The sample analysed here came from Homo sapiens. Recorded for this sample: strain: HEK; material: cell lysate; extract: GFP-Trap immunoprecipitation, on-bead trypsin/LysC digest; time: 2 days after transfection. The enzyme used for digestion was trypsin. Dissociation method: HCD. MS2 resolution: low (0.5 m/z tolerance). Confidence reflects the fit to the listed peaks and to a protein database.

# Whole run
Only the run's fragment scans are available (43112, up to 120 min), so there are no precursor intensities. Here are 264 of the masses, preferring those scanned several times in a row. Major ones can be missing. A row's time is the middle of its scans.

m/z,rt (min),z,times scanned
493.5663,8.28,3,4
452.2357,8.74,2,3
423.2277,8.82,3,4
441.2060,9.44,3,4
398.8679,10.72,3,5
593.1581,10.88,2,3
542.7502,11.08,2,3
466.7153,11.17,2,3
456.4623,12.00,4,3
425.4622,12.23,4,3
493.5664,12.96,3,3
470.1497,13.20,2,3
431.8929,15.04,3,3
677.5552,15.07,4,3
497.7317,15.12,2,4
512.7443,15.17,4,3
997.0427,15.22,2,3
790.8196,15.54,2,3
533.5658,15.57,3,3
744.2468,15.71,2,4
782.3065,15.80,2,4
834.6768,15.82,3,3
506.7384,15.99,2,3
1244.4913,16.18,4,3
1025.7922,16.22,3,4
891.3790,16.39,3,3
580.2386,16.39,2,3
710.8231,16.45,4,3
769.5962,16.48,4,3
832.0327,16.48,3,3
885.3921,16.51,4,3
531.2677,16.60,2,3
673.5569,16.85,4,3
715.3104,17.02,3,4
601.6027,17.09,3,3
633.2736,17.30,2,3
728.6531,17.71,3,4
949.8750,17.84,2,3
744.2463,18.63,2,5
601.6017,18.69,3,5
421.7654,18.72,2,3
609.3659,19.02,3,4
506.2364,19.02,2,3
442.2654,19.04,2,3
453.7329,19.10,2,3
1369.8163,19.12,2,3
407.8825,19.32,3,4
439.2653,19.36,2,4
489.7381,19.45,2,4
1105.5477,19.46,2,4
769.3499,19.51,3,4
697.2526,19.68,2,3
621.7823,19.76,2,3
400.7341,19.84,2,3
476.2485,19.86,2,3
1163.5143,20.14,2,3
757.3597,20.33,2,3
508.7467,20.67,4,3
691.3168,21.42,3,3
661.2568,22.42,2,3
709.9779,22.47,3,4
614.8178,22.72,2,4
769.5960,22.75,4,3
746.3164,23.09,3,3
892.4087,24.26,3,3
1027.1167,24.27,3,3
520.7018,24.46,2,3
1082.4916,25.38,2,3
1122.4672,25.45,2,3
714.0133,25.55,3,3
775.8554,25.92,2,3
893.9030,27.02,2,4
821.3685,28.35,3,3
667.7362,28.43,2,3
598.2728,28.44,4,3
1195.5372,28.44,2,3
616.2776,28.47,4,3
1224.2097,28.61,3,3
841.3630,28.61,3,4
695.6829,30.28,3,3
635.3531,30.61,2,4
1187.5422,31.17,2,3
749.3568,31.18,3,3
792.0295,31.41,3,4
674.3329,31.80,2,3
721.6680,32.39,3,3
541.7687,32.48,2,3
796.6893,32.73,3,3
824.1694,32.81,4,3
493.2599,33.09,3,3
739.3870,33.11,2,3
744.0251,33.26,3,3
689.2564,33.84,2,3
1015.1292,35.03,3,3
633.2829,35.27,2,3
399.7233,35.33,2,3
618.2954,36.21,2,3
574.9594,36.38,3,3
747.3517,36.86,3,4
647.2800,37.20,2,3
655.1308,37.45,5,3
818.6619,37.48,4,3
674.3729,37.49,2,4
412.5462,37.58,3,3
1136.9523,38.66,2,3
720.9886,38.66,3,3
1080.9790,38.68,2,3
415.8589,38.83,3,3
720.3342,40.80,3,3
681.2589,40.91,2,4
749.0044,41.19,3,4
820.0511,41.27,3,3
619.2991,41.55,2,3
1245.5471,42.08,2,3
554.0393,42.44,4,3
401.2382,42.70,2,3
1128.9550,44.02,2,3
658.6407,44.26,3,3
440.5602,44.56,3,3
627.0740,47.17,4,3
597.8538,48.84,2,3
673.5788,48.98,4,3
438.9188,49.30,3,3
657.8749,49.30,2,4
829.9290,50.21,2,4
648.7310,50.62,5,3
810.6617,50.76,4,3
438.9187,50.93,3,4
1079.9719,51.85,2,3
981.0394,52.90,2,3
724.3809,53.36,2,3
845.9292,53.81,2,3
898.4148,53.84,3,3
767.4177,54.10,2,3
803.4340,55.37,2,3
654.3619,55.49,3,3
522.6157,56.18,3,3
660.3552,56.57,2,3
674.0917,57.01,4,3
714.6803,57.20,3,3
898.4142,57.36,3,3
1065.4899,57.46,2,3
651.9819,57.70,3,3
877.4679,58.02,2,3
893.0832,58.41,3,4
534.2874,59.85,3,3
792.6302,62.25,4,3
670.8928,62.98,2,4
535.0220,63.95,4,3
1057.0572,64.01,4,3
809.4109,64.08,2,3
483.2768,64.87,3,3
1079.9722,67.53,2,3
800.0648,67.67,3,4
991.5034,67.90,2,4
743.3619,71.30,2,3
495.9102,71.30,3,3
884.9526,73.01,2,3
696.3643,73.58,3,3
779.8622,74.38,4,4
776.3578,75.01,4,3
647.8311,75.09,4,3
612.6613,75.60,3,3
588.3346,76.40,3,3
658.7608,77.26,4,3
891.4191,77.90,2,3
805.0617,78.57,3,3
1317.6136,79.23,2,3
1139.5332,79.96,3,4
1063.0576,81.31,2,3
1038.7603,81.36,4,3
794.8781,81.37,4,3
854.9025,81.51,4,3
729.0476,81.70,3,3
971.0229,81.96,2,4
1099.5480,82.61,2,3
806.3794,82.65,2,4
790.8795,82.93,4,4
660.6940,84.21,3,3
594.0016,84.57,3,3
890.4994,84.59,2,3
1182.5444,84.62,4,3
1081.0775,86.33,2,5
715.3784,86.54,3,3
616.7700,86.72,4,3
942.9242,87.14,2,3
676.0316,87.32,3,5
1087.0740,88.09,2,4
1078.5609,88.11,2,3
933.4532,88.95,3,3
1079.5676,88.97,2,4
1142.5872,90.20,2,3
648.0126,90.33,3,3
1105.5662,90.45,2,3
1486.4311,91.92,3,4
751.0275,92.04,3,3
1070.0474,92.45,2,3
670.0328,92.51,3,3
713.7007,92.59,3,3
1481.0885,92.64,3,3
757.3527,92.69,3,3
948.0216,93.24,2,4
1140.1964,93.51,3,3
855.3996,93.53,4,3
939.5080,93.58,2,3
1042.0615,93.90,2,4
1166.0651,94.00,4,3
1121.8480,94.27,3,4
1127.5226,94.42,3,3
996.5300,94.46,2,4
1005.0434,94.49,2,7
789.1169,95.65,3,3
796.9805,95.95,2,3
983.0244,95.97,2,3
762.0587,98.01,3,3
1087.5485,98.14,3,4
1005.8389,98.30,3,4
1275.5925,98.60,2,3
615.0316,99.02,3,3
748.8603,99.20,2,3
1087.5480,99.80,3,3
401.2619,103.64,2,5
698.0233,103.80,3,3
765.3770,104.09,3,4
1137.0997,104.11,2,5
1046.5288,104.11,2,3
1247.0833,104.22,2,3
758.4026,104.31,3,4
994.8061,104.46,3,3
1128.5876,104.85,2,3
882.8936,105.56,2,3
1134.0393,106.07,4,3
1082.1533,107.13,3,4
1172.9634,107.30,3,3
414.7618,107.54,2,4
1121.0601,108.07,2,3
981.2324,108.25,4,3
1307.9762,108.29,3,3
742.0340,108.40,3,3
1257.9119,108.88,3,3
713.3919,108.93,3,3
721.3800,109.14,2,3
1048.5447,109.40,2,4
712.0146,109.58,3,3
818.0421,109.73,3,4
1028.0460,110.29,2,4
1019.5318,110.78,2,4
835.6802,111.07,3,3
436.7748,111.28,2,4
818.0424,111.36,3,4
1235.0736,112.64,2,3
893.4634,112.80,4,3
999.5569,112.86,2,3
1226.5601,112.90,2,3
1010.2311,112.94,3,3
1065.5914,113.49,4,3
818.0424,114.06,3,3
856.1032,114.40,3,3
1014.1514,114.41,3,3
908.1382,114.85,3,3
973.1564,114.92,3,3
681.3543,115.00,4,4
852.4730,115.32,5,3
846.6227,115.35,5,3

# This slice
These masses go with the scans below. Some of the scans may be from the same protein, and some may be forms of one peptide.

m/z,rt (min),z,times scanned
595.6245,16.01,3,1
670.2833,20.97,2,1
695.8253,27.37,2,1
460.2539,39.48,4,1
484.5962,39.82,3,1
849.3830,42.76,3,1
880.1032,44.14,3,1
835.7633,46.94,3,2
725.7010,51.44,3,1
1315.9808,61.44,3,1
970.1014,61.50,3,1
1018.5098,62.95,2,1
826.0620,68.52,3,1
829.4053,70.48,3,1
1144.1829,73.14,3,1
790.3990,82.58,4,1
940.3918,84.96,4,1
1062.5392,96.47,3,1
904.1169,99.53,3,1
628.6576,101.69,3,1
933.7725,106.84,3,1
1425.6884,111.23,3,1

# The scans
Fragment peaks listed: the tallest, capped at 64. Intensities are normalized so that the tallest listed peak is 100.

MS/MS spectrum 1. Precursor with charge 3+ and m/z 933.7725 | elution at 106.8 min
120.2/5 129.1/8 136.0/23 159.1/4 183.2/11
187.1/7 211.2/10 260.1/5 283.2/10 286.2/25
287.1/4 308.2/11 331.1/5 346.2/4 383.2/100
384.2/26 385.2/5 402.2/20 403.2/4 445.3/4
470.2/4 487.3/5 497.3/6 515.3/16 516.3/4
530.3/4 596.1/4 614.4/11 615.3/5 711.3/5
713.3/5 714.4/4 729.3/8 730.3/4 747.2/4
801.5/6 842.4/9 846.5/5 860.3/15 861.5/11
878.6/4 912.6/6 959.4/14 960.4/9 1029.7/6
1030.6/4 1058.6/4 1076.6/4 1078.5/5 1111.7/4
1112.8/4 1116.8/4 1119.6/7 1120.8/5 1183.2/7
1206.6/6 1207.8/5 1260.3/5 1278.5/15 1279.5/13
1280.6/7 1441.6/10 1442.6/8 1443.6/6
Peak identities: nothing assigned
Peptide: not identified

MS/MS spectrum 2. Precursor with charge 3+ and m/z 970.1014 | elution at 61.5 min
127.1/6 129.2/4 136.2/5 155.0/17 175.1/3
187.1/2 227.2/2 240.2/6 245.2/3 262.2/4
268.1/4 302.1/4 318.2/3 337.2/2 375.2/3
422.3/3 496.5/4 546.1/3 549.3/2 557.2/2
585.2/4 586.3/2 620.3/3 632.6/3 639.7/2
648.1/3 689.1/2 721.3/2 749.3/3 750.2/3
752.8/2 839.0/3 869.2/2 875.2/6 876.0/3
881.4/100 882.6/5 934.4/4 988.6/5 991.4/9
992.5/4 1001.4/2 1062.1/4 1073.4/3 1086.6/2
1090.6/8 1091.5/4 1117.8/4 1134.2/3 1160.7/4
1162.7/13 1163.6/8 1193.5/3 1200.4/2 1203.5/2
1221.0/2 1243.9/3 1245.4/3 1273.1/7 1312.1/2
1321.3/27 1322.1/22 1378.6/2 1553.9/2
Peak identities: 175.1 [y1] | 262.2 [y2] | 549.3 [y5] | 620.3 [y6] | 749.3 [y7] | 375.2 [y7++] | 934.4 [y9] | 991.4 [y10] | 988.6 [y20++] | 1062.1 [y21++] | 1162.7 [y24++] | 1243.9 [y25++] | 1321.3 [y27++] | 881.4 [y27+++] | 155.0 [b2] | 268.1 [b3] | 422.3 [b5] | 585.2 [b6] | 127.1 [a2] | 240.2 [a3] | 1193.5 [a14] | 1090.6 [y11 or y22++] | 136.2 [Y immonium] | 992.5 [y10 isotope]
Peptide: GPIPGYGSGFSSGGMDYGMVGGKEAGTESR
P(correct): 0.99
Protein: Trinucleotide repeat-containing gene 6B protein (TNRC6B, Q9UPQ9)

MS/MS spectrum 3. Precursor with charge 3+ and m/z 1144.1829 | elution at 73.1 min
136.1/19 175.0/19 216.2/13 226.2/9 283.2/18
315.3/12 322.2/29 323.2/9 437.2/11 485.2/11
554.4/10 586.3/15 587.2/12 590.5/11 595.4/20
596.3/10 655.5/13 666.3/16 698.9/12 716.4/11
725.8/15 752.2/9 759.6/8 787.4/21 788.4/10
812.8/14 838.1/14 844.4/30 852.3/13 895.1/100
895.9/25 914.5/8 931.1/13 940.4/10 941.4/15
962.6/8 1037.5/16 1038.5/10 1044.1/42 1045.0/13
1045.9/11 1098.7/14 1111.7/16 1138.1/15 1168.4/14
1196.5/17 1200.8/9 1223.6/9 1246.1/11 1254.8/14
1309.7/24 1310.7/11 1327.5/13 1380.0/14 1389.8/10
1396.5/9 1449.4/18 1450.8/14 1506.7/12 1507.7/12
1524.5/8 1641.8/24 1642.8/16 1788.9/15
Peak identities: 175.0 [y1] | 322.2 [y2] | 437.2 [y3] | 595.4 [y5] | 666.3 [y6] | 852.3 [y7] | 1037.5 [y9] | 1223.6 [y11] | 1506.7 [y14] | 1788.9 [y17] | 895.1 [y17++] | 716.4 [b5] | 787.4 [b6] | 844.4 [b7] | 941.4 [b8] | 1309.7 [b12] | 655.5 [b12++] | 698.9 [b13++] | 1641.8 [b16] | 962.6 [b19++] | 1196.5 [b11 or y24++] | 1138.1 [precursor-H2O+++] | 596.3 [y5 isotope] | 788.4 [b6 isotope] | 1310.7 [b12 isotope] | 1507.7 [y14 isotope] | 1642.8 [b16 isotope]
Peptide: DRWEEAGPPSALSSSAPGQGPEADGQWASADFR selected as M+1
P(correct): 0.90
Protein: Death-inducer obliterator 1 (DIDO1, Q9BTC0)

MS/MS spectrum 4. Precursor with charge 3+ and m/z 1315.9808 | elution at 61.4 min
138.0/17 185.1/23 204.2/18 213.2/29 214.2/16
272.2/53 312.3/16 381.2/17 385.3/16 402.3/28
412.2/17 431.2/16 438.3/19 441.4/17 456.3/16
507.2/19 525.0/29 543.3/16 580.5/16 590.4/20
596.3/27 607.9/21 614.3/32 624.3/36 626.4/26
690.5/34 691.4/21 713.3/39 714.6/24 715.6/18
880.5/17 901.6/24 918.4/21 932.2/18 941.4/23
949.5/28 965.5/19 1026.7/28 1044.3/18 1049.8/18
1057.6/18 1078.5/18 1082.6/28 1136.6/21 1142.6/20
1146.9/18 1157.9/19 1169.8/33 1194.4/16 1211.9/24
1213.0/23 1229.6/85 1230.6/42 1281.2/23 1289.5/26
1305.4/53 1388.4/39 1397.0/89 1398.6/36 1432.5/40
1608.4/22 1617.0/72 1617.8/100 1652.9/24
Peak identities: nothing assigned
Peptide: unidentified

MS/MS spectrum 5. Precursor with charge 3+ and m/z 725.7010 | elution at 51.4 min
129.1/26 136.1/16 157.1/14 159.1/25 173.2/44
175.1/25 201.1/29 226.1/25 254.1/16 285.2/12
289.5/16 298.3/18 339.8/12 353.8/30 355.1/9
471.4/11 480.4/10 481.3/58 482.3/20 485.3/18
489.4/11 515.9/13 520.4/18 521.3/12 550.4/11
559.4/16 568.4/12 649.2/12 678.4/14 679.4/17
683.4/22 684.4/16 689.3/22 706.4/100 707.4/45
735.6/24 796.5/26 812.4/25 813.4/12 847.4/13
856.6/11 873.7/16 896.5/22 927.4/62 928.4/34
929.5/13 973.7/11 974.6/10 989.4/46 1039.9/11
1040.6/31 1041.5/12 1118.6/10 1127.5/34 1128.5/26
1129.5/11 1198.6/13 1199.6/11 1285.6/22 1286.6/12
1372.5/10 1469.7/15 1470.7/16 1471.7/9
Peak identities: 175.1 [y1] | 520.4 [y4] | 683.4 [y5] | 812.4 [y6] | 927.4 [y7] | 1040.6 [y8] | 1127.5 [y9] | 1198.6 [y10] | 1285.6 [y11] | 1372.5 [y12] | 1469.7 [y13] | 735.6 [y13++] | 285.2 [b2] | 481.3 [b4] | 706.4 [b6] | 353.8 [b6++] | 489.4 [b9++] | 568.4 [b11++] | 157.1 [y1-H2O] | 689.3 [b6-NH3] | 480.4 [b9-H2O++] | 515.9 [b10-H2O++] | 559.4 [b11-H2O++] | 678.4 [a6 or y12-NH3++] | 136.1 [Y immonium] | 482.3 [b4 isotope] | 707.4 [b6 isotope] | 813.4 [y6 isotope] | 928.4 [y7 isotope] | 1041.5 [y8 isotope] | 1128.5 [y9 isotope] | 1199.6 [y10 isotope] | 1286.6 [y11 isotope] | 1470.7 [y13 isotope]
Peptide: QRPVPQPSSASLDEYTLMR
P(correct): 0.99
Protein: Insulin receptor substrate 2 (IRS2, Q9Y4H2)

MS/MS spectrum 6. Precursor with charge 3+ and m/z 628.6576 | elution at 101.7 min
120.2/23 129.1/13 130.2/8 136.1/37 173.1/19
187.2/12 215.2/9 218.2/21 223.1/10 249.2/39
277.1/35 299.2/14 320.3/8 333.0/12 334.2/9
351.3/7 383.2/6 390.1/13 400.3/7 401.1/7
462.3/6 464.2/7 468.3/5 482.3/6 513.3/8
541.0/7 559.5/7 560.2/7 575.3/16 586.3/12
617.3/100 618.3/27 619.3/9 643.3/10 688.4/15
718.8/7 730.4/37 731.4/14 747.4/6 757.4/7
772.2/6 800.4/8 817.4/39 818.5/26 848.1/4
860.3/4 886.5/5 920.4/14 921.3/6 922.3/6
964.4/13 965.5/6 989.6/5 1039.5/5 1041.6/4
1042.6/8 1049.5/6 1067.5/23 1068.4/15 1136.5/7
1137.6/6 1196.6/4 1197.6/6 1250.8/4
Peak identities: 218.2 [y2] | 333.0 [y3] | 560.2 [y5] | 617.3 [y6] | 730.4 [y7] | 964.4 [y9] | 1196.6 [y11] | 277.1 [b2] | 390.1 [b3] | 575.3 [b5] | 688.4 [b6] | 920.4 [b8] | 129.1 [y1-H2O] | 1136.5 [b10-H2O] | 249.2 [a2] | 817.4 [y8 or b7] | 1067.5 [y10 or b9] | 120.2 [F immonium] | 136.1 [Y immonium] | 618.3 [y6 isotope] | 731.4 [y7 isotope] | 921.3 [b8 isotope] | 965.5 [y9 isotope] | 1137.6 [b10-H2O isotope]
Peptide: IYLGQLECFSLGNLDAK
P(correct): 0.90
Protein: GDP-mannose 4,6 dehydratase (GMDS, O60547)

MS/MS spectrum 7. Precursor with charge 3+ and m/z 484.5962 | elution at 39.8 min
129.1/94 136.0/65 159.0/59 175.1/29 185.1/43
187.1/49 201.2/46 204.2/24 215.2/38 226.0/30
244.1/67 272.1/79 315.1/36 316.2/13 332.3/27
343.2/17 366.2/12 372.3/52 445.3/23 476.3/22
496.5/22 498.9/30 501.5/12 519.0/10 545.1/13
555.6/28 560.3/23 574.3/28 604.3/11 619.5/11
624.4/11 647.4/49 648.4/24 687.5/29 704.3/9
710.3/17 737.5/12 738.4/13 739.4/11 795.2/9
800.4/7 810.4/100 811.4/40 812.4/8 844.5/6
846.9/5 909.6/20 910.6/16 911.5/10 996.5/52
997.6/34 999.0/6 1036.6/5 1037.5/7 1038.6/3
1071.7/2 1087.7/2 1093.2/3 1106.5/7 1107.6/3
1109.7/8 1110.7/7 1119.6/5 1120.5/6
Peak identities: 204.2 [y2] | 332.3 [y3] | 445.3 [y4] | 560.3 [y5] | 647.4 [y6] | 810.4 [y7] | 909.6 [y8] | 996.5 [y9] | 498.9 [y9++] | 1109.7 [y10] | 555.6 [y10++] | 129.1 [b2] | 244.1 [b3] | 343.2 [b4] | 1120.5 [b11] | 226.0 [b3-H2O] | 136.0 [Y immonium] | 648.4 [y6 isotope] | 811.4 [y7 isotope] | 997.6 [y9 isotope] | 1110.7 [y10 isotope]
Peptide: AGDVISVYSDIKGK
P(correct): 0.99
Protein: tRNA (cytosine(72)-C(5))-methyltransferase NSUN6 (NSUN6, Q8TEA1)

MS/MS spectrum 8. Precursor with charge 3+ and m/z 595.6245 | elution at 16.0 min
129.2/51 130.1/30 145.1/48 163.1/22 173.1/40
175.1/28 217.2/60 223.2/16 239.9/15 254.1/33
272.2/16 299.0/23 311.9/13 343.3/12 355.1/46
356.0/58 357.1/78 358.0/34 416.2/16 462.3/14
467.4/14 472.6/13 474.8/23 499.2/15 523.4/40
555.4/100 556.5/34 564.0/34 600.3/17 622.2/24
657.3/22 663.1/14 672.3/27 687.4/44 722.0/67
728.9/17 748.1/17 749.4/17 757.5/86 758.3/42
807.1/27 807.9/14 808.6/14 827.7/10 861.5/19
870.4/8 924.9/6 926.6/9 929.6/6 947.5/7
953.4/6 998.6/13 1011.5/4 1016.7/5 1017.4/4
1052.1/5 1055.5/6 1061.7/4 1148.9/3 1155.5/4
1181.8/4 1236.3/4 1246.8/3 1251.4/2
Peak identities: 175.1 [y1] | 462.3 [y4] | 687.4 [y7] | 861.5 [y9] | 998.6 [y10] | 672.3 [y13++] | 722.0 [y14++] | 757.5 [y15++] | 807.1 [y16++] | 173.1 [b2] | 272.2 [b3] | 254.1 [b3-H2O] | 145.1 [a2] | 343.3 [b4 or y3-H2O]
Peptide: ATVAVSEEHCAPGATSVR
P(correct): 0.90
Protein: Uncharacterized protein KIAA1671 (KIAA1671, Q9BY89)

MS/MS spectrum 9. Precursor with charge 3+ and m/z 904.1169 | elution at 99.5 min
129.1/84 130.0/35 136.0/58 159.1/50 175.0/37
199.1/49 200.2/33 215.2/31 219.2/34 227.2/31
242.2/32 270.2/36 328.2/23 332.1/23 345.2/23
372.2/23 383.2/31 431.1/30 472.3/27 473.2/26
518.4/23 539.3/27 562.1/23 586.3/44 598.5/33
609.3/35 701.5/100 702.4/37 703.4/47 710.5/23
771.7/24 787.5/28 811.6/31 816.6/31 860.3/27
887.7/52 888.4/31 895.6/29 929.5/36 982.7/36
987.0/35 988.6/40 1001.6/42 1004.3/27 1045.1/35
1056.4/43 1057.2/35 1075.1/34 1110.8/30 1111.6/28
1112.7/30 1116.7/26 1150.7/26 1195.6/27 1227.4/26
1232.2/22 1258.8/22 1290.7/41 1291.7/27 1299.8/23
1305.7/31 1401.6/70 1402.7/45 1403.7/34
Peak identities: 175.0 [y1] | 609.3 [y5] | 1401.6 [y13] | 701.5 [y13++] | 887.7 [y17++] | 1001.6 [y19++] | 1075.1 [y20++] | 219.2 [b2] | 562.1 [b5] | 332.1 [y3-NH3] | 431.1 [b4-H2O] | 1110.8 [y10 or b10] | 136.0 [Y immonium] | 1402.7 [y13 isotope]
Peptide: AFTELFQVACAKPPPLGLCDYPSSR
P(correct): 0.90
Protein: Tubulin--tyrosine ligase-like protein 12 (TTLL12, Q14166)

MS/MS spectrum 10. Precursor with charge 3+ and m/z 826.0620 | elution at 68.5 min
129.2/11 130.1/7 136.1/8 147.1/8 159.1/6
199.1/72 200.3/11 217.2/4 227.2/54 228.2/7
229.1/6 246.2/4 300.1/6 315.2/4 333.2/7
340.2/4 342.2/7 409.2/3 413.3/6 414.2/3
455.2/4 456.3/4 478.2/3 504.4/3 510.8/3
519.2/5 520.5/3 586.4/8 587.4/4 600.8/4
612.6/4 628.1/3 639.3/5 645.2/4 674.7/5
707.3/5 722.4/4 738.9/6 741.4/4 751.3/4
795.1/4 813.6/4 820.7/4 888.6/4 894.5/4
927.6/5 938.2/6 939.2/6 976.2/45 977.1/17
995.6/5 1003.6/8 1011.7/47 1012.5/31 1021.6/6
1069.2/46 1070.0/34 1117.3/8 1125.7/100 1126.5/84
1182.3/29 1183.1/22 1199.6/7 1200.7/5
Peak identities: 147.1 [y1] | 246.2 [y2] | 333.2 [y3] | 927.6 [y17++] | 976.2 [y18++] | 1011.7 [y19++] | 1069.2 [y20++] | 1125.7 [y21++] | 1182.3 [y22++] | 227.2 [b2] | 340.2 [b3] | 455.2 [b4] | 129.2 [y1-H2O] | 315.2 [y3-H2O] | 199.1 [a2] | 159.1 [W immonium]
Peptide: ILLDAPCSGMGQRPNM[+15.9949]ACT[-18.0106]WSVK
P(correct): 0.15
Could also be: ILLDAPCSGM[+15.9949]GQRPNMACT[-18.0106]WSVK (0.10); ILLDAPCS[-18.0106]GM[+15.9949]GQRPNMACTWSVK (0.10)
The fragments leave the site open.
Protein: tRNA (cytosine(72)-C(5))-methyltransferase NSUN6 (NSUN6, Q8TEA1), if the peptide is right

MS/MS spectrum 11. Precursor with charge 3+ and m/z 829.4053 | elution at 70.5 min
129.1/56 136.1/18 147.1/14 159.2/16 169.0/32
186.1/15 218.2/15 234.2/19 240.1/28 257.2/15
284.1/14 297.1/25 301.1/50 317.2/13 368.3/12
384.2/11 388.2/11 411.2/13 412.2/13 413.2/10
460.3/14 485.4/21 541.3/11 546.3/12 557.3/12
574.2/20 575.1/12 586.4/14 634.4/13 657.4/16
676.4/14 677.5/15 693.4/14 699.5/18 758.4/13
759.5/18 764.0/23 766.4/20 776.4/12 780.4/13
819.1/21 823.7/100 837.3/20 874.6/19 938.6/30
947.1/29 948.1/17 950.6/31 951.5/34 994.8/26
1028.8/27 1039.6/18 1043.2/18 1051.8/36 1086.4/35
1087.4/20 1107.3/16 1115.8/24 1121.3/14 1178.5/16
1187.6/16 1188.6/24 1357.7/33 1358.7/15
Peak identities: 147.1 [y1] | 234.2 [y2] | 412.2 [y7++] | 764.0 [y13++] | 837.3 [y14++] | 950.6 [y16++] | 994.8 [y17++] | 1051.8 [y18++] | 1115.8 [y19++] | 257.2 [b2] | 586.4 [b5] | 129.1 [y1-H2O] | 546.3 [y5-NH3] | 240.1 [b2-NH3] | 368.3 [b3-NH3] | 823.7 [precursor-H2O+++]
Peptide: QQQNSNIFFLADRTEMLSESK
P(correct): 0.99
Protein: ASNSD1 upstream open reading frame protein (ASDURF, L0R819)

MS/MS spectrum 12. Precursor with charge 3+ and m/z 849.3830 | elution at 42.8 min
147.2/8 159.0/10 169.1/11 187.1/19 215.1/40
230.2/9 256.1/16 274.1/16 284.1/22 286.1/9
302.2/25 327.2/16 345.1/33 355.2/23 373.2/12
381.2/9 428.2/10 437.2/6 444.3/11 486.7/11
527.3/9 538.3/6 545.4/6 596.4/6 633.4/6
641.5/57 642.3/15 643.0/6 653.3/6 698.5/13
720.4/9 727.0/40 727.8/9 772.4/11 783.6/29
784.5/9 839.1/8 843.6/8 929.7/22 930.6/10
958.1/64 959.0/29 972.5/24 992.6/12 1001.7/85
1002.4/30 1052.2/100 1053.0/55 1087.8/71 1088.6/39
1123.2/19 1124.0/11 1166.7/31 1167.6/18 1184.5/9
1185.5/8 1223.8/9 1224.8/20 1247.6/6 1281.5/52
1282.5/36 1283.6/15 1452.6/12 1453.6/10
Peak identities: 147.2 [y1] | 381.2 [y3] | 596.4 [y5] | 653.3 [y6] | 327.2 [y6++] | 972.5 [y8] | 486.7 [y8++] | 1184.5 [y10] | 1281.5 [y11] | 641.5 [y11++] | 698.5 [y12++] | 1452.6 [y13] | 727.0 [y13++] | 783.6 [y14++] | 929.7 [y16++] | 958.1 [y17++] | 1001.7 [y18++] | 1052.2 [y19++] | 1087.8 [y20++] | 1123.2 [y21++] | 1166.7 [y22++] | 215.1 [b2] | 302.2 [b3] | 373.2 [b4] | 444.3 [b5] | 545.4 [b6] | 839.1 [y15-H2O++] | 992.6 [y18-H2O++] | 284.1 [b3-H2O] | 355.2 [b4-H2O] | 527.3 [b6-H2O] | 1247.6 [b13-H2O] | 274.1 [a3] | 187.1 [a2 or b4++] | 345.1 [b8++ or a4] | 843.6 [precursor-H2O+++] | 1185.5 [y10 isotope] | 1282.5 [y11 isotope] | 1453.6 [y13 isotope]
Peptide: VDSAATSGYEIGNPPDYRGQSCMK
P(correct): 0.90
Protein: Low molecular weight phosphotyrosine protein phosphatase (ACP1, P24666)

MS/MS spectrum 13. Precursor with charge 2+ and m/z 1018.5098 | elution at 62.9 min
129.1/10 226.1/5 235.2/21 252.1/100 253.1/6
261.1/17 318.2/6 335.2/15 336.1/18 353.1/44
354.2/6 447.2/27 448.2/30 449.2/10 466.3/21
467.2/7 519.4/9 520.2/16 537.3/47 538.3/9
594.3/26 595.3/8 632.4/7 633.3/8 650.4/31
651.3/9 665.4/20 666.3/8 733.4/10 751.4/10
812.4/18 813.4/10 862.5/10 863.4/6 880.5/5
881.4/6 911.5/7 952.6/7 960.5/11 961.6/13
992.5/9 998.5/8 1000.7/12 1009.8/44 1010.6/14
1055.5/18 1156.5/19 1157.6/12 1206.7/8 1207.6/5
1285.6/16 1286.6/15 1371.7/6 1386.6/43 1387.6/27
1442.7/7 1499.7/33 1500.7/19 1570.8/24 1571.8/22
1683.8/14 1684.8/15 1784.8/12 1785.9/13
Peak identities: 261.1 [y2] | 447.2 [y4] | 594.3 [y5] | 665.4 [y6] | 812.4 [y7] | 911.5 [y8] | 998.5 [y9] | 1055.5 [y10] | 1156.5 [y11] | 1285.6 [y12] | 1386.6 [y13] | 1499.7 [y14] | 1570.8 [y15] | 1683.8 [y16] | 1784.8 [y17] | 961.6 [y18++] | 252.1 [b2] | 353.1 [b3] | 466.3 [b4] | 537.3 [b5] | 650.4 [b6] | 751.4 [b7] | 880.5 [b8] | 1371.7 [b13] | 1442.7 [b14] | 129.1 [y1-H2O] | 952.6 [y18-H2O++] | 235.2 [b2-NH3] | 335.2 [b3-H2O] | 336.1 [b3-NH3] | 448.2 [b4-H2O] | 520.2 [b5-NH3] | 632.4 [b6-H2O] | 633.3 [b6-NH3] | 733.4 [b7-H2O] | 862.5 [b8-H2O] | 1206.7 [b12-H2O] | 519.4 [y10-H2O++ or b5-H2O] | 1009.8 [precursor-H2O++] | 354.2 [b3 isotope] | 467.2 [b4 isotope] | 538.3 [b5 isotope] | 595.3 [y5 isotope] | 651.3 [b6 isotope] | 666.3 [y6 isotope] | 813.4 [y7 isotope] | 1157.6 [y11 isotope] | 1286.6 [y12 isotope] | 1387.6 [y13 isotope] | 1500.7 [y14 isotope] | 1684.8 [y16 isotope] | 1785.9 [y17 isotope]
Peptide: NHTLALTETGSVFAFGENK
P(correct): 0.99
Protein: Protein RCC2 (RCC2, Q9P258)

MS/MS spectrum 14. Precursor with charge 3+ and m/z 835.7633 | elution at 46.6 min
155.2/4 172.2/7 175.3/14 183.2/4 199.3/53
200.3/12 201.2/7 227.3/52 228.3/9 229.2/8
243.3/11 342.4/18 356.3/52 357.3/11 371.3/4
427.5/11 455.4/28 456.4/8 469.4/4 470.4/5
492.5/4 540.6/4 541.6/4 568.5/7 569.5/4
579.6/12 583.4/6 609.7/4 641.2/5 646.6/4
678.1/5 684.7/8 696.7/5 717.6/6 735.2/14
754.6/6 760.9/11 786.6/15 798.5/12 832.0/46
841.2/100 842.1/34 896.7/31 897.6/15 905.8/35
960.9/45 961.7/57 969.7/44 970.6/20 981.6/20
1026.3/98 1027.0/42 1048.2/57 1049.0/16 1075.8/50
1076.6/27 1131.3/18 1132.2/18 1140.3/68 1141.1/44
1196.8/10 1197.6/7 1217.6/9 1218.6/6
Peak identities: 175.3 [y1] | 492.5 [y4] | 841.2 [y15++] | 905.8 [y16++] | 243.3 [b2] | 371.3 [b3] | 470.4 [b4] | 583.4 [b5] | 696.7 [b6] | 786.6 [b14++] | 1048.2 [b19-H2O++]
Peptide: ELQVILESMVSLTQELCPVAM[+15.9949]R
P(correct): 0.25
Could also be: ELQVILESM[+15.9949]VSLTQELCPVAMR (0.15)
The fragments leave the site open.
Protein: Capping protein, Arp2/3 and myosin-I linker protein 3 (CARMIL3, Q8ND23), if the peptide is right

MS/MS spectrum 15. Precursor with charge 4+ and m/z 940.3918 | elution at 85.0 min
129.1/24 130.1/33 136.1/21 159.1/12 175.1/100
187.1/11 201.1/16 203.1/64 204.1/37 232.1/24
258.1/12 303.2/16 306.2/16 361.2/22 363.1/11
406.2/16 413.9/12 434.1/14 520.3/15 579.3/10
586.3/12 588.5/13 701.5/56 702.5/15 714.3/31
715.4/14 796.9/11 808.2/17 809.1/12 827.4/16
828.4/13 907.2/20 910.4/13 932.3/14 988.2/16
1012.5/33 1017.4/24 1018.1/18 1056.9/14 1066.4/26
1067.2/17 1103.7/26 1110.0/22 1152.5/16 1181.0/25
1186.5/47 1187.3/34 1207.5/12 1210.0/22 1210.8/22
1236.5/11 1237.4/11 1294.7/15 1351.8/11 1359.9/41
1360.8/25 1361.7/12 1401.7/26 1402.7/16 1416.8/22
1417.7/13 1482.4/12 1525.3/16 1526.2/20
Peak identities: 204.1 [y2] | 406.2 [y4] | 520.3 [y5] | 714.3 [y7] | 827.4 [y8] | 1012.5 [y10] | 588.5 [y11++] | 1401.7 [y13] | 701.5 [y13++] | 1237.4 [y23++] | 1525.3 [y28++] | 1066.4 [y29+++] | 1210.0 [y34+++] | 203.1 [b2] | 306.2 [b3] | 363.1 [b4] | 434.1 [b5] | 910.4 [b9] | 129.1 [y1-H2O] | 130.1 [y1-NH3] | 187.1 [y2-NH3] | 175.1 [a2] | 1186.5 [y22++ or y33+++] | 136.1 [Y immonium] | 715.4 [y7 isotope]
Peptide: MACGAEFS[-18.0106]MIM[+15.9949]DCKGNLYSFGCPEYGQLGHNSDGK
P(correct): 0.10
Could also be: MACGAEFSM[+15.9949]IMD[-18.0106]CKGNLYSFGCPEYGQLGHNSDGK (0.10); MACGAEFS[-18.0106]M[+15.9949]IMDCKGNLYSFGCPEYGQLGHNSDGK (0.10); MACGAE[-18.0106]FSM[+15.9949]IMDCKGNLYSFGCPEYGQLGHNSDGK (0.05)
The fragments leave the site open.
Protein: Protein RCC2 (RCC2, Q9P258), if the peptide is right

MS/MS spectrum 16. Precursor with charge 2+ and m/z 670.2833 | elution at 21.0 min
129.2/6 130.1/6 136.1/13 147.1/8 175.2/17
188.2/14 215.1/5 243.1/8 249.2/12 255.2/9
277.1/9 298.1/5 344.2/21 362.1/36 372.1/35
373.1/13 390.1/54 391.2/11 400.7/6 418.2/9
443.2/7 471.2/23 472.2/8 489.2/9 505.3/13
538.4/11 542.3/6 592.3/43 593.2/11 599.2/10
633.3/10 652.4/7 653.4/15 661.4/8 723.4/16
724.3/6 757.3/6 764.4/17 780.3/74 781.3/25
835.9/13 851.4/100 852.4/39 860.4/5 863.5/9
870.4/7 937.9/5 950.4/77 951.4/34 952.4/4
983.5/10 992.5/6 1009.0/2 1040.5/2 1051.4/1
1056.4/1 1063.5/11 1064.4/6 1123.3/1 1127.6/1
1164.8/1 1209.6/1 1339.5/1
Peak identities: nothing assigned
Peptide: unidentified

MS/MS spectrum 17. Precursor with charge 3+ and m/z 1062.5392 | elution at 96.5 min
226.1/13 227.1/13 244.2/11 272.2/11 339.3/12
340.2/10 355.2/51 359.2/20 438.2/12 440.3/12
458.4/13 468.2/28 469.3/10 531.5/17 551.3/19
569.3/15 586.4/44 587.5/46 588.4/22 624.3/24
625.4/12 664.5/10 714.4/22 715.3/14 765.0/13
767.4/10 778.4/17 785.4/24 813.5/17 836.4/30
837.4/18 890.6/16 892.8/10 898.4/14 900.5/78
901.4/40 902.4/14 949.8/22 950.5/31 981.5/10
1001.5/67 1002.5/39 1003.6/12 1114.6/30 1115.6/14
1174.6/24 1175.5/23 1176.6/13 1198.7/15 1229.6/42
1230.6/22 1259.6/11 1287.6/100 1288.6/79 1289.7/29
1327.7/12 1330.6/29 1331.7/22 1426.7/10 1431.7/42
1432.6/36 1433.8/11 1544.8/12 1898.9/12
Peak identities: 272.2 [y2] | 359.2 [y3] | 458.4 [y4] | 900.5 [y8] | 1001.5 [y9] | 1114.6 [y10] | 1229.6 [y11] | 1330.6 [y12] | 1431.7 [y13] | 1544.8 [y14] | 1898.9 [y17] | 949.8 [y17++] | 624.3 [b5] | 836.4 [b7] | 531.5 [b9++] | 1174.6 [b10] | 1287.6 [b11] | 440.3 [y4-H2O] | 785.4 [y7-H2O] | 1259.6 [a11] | 625.4 [b5 isotope] | 837.4 [b7 isotope] | 1002.5 [y9 isotope] | 1115.6 [y10 isotope] | 1230.6 [y11 isotope] | 1288.6 [b11 isotope] | 1331.7 [y12 isotope] | 1432.6 [y13 isotope]
Peptide: MQHLNPDPQLIPEQITTDITPECLVSPR
P(correct): 0.90
Protein: Fermitin family homolog 2 (FERMT2, Q96AC1)

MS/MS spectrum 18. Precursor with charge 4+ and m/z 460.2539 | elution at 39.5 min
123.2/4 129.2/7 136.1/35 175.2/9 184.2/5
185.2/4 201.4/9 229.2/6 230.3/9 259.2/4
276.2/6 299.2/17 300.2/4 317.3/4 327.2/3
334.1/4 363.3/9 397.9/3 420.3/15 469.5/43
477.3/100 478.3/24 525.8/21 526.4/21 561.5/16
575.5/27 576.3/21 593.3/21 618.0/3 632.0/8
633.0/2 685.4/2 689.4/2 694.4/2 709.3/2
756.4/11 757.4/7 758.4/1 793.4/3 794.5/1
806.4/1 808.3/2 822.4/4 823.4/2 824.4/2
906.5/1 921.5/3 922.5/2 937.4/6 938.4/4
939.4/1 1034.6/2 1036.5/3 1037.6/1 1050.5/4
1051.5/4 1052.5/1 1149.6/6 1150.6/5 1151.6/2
Peak identities: 175.2 [y1] | 276.2 [y2] | 363.3 [y3] | 420.3 [y4] | 477.3 [y5] | 576.3 [y6] | 689.4 [y7] | 685.4 [b6] | 822.4 [b7] | 937.4 [b8] | 469.5 [b8++] | 1050.5 [b9] | 525.8 [b9++] | 1149.6 [b10] | 575.5 [b10++] | 632.0 [b11++] | 259.2 [y2-NH3] | 478.3 [y5 isotope] | 823.4 [b7 isotope] | 938.4 [b8 isotope] | 1150.6 [b10 isotope]
Peptide: M(ox)D(-h2o)KAKIHDIVLVGGSTR
P(correct): 0.60
Could also be: M(ox)DKAKIHD(-h2o)IVLVGGSTR (0.20)
The fragments leave the site open.
Protein: Heat shock 70 kDa protein 1-like (HSPA1L, P34931), if the peptide is right

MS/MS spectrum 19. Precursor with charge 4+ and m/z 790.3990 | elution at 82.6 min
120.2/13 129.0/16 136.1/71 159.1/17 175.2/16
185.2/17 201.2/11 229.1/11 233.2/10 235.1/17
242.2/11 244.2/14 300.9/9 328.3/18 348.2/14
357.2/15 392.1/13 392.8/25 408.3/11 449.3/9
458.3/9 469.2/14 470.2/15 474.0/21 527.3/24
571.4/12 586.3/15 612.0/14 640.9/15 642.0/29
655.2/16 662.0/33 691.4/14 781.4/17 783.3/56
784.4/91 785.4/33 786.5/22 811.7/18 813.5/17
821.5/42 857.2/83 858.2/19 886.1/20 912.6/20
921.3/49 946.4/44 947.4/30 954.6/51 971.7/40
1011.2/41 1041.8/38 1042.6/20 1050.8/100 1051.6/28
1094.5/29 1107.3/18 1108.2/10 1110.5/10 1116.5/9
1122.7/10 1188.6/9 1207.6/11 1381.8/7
Peak identities: 175.2 [y1] | 571.4 [y10++] | 821.5 [y14++] | 857.2 [y15++] | 971.7 [y17++] | 1050.8 [y19++] | 1107.3 [y20++] | 1188.6 [y21++] | 469.2 [b4] | 235.1 [b4++] | 655.2 [b5] | 328.3 [b5++] | 783.3 [b6] | 946.4 [b7] | 474.0 [b7++] | 1116.5 [b9] | 921.3 [y16++ or y24+++] | 136.1 [Y immonium] | 159.1 [W immonium] | 947.4 [b7 isotope]
Peptide: HMEAWQYLGTTQAENEQELLAISALRR
P(correct): 0.99
Protein: Peroxisomal targeting signal 1 receptor (PEX5, P50542)

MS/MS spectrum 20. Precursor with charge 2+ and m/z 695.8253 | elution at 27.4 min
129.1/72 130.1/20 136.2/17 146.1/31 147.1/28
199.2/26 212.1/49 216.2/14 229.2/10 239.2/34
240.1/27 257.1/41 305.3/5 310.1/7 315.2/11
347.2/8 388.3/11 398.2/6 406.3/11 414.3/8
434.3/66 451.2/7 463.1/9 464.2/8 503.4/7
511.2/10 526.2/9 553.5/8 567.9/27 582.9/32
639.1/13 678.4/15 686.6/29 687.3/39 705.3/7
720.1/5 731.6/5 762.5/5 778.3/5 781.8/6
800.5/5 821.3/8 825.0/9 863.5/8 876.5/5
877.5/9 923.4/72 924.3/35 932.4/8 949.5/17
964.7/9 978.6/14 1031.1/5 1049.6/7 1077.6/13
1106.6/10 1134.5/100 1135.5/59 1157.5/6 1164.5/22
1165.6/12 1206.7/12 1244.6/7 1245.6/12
Peak identities: 147.1 [y1] | 310.1 [y2] | 526.2 [y4] | 923.4 [y8] | 1134.5 [y10] | 567.9 [y10++] | 257.1 [b2] | 978.6 [b9] | 129.1 [y1-H2O] | 1245.6 [y11-NH3] | 239.2 [b2-H2O] | 451.2 [b4-NH3] | 229.2 [a2] | 686.6 [precursor-H2O++] | 136.2 [Y immonium] | 924.3 [y8 isotope] | 1135.5 [y10 isotope]
Peptide: QQPNPGNELCYK
P(correct): 0.90
Protein: Tubulin--tyrosine ligase-like protein 12 (TTLL12, Q14166)

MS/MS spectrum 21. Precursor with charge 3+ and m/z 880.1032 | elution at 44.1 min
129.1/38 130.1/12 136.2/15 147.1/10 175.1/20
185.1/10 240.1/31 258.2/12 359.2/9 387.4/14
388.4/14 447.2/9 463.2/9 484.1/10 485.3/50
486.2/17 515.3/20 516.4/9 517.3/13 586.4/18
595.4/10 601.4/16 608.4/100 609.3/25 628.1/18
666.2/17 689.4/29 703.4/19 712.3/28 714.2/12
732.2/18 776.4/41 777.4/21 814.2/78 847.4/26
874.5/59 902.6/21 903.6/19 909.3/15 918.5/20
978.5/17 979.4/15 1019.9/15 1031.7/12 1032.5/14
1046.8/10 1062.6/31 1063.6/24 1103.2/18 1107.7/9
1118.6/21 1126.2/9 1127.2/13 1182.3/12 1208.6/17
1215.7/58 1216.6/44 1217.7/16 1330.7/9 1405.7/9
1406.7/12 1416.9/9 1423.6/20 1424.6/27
Peak identities: 147.1 [y1] | 388.4 [y3] | 601.4 [y5] | 902.6 [y8] | 1031.7 [y9] | 1118.6 [y10] | 1215.7 [y11] | 608.4 [y11++] | 1330.7 [y12] | 666.2 [y12++] | 1062.6 [y19++] | 515.3 [b4] | 1423.6 [b12] | 712.3 [b12++] | 1019.9 [b18++] | 1126.2 [b20++] | 129.1 [y1-H2O] | 240.1 [b2-H2O] | 359.2 [a3] | 595.4 [b5-NH3 or b10-H2O++] | 874.5 [precursor-H2O+++] | 136.2 [Y immonium] | 1216.6 [y11 isotope]
Peptide: EKEKPSYDTETDPSEGLMNVLKK
P(correct): 0.99
Protein: Calcyclin-binding protein (CACYBP, Q9HB71)

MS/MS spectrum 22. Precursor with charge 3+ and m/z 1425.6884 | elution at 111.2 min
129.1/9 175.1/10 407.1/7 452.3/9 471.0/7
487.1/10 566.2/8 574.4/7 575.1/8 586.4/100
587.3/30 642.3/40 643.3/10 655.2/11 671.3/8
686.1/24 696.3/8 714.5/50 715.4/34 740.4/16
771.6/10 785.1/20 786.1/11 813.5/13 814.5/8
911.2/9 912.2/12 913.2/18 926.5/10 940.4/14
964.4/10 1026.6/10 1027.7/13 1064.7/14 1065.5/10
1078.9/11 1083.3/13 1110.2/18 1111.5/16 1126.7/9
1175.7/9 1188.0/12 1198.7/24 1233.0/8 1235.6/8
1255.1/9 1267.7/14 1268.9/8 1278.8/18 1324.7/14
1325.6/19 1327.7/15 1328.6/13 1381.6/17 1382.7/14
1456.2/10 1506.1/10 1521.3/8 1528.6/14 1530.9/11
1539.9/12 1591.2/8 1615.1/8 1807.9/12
Peak identities: 452.3 [y4] | 696.3 [y6] | 940.4 [y8] | 471.0 [y8++] | 1324.7 [y12] | 1381.6 [y13] | 1528.6 [y14] | 642.3 [b5] | 964.4 [b9] | 1278.8 [b13] | 1267.7 [b24++] | 1807.9 [y35-H2O++] | 129.1 [a1 or y1-H2O] | 643.3 [b5 isotope] | 1382.7 [y13 isotope]
Peptide: RLQEDPPAGVSGAPSENNIMVWNAVIFGPEGTPFEDGTFK selected as M+1
P(correct): 0.65
Could also be: RLQEDPPAGVSGAPSENN(deam)IMVWNAVIFGPEGTPFEDGTFK (0.10); RLQEDPPAGVSGAPSEN(deam)NIMVWNAVIFGPEGTPFEDGTFK (0.05)
Protein: Ubiquitin-conjugating enzyme E2 A (UBE2A, P49459)

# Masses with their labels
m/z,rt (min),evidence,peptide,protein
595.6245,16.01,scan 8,ATVAVSEEHCAPGATSVR,KIAA1671
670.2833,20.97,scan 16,unknown,-
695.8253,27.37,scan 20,QQPNPGNELCYK,TTLL12
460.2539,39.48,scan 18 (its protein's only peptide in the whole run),M(ox)D(-h2o)KAKIHDIVLVGGSTR (uncertain),"HSPA1L, if the peptide is right (rests on one peptide)"
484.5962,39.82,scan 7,AGDVISVYSDIKGK,NSUN6
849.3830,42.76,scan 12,VDSAATSGYEIGNPPDYRGQSCMK,ACP1
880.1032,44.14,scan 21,EKEKPSYDTETDPSEGLMNVLKK,CACYBP
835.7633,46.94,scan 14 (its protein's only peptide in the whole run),ELQVILESMVSLTQELCPVAM[+15.9949]R (only a guess),"CARMIL3, if the peptide is right (rests on one peptide)"
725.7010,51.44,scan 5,QRPVPQPSSASLDEYTLMR,IRS2
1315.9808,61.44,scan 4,unknown,-
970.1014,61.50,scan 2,GPIPGYGSGFSSGGMDYGMVGGKEAGTESR,TNRC6B
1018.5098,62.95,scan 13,NHTLALTETGSVFAFGENK,RCC2
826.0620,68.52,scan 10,ILLDAPCSGMGQRPNM[+15.9949]ACT[-18.0106]WSVK (only a guess),"NSUN6, if the peptide is right"
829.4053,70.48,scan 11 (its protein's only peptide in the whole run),QQQNSNIFFLADRTEMLSESK,ASDURF (rests on one peptide)
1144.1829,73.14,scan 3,DRWEEAGPPSALSSSAPGQGPEADGQWASADFR selected as M+1,DIDO1
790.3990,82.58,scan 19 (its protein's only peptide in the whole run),HMEAWQYLGTTQAENEQELLAISALRR,PEX5 (rests on one peptide)
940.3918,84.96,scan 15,MACGAEFS[-18.0106]MIM[+15.9949]DCKGNLYSFGCPEYGQLGHNSDGK (only a guess),"RCC2, if the peptide is right"
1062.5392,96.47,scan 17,MQHLNPDPQLIPEQITTDITPECLVSPR,FERMT2
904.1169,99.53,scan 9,AFTELFQVACAKPPPLGLCDYPSSR,TTLL12
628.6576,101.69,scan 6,IYLGQLECFSLGNLDAK,GMDS
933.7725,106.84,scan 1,unknown,-
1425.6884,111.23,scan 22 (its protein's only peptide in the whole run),RLQEDPPAGVSGAPSENNIMVWNAVIFGPEGTPFEDGTFK selected as M+1 (modification uncertain),UBE2A (rests on one peptide)

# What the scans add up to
- Scans 9 and 20: 2 peptides of Tubulin--tyrosine ligase-like protein 12 (TTLL12, Q14166). These scans cover residues 89-100 and 554-578 of its 644 residues.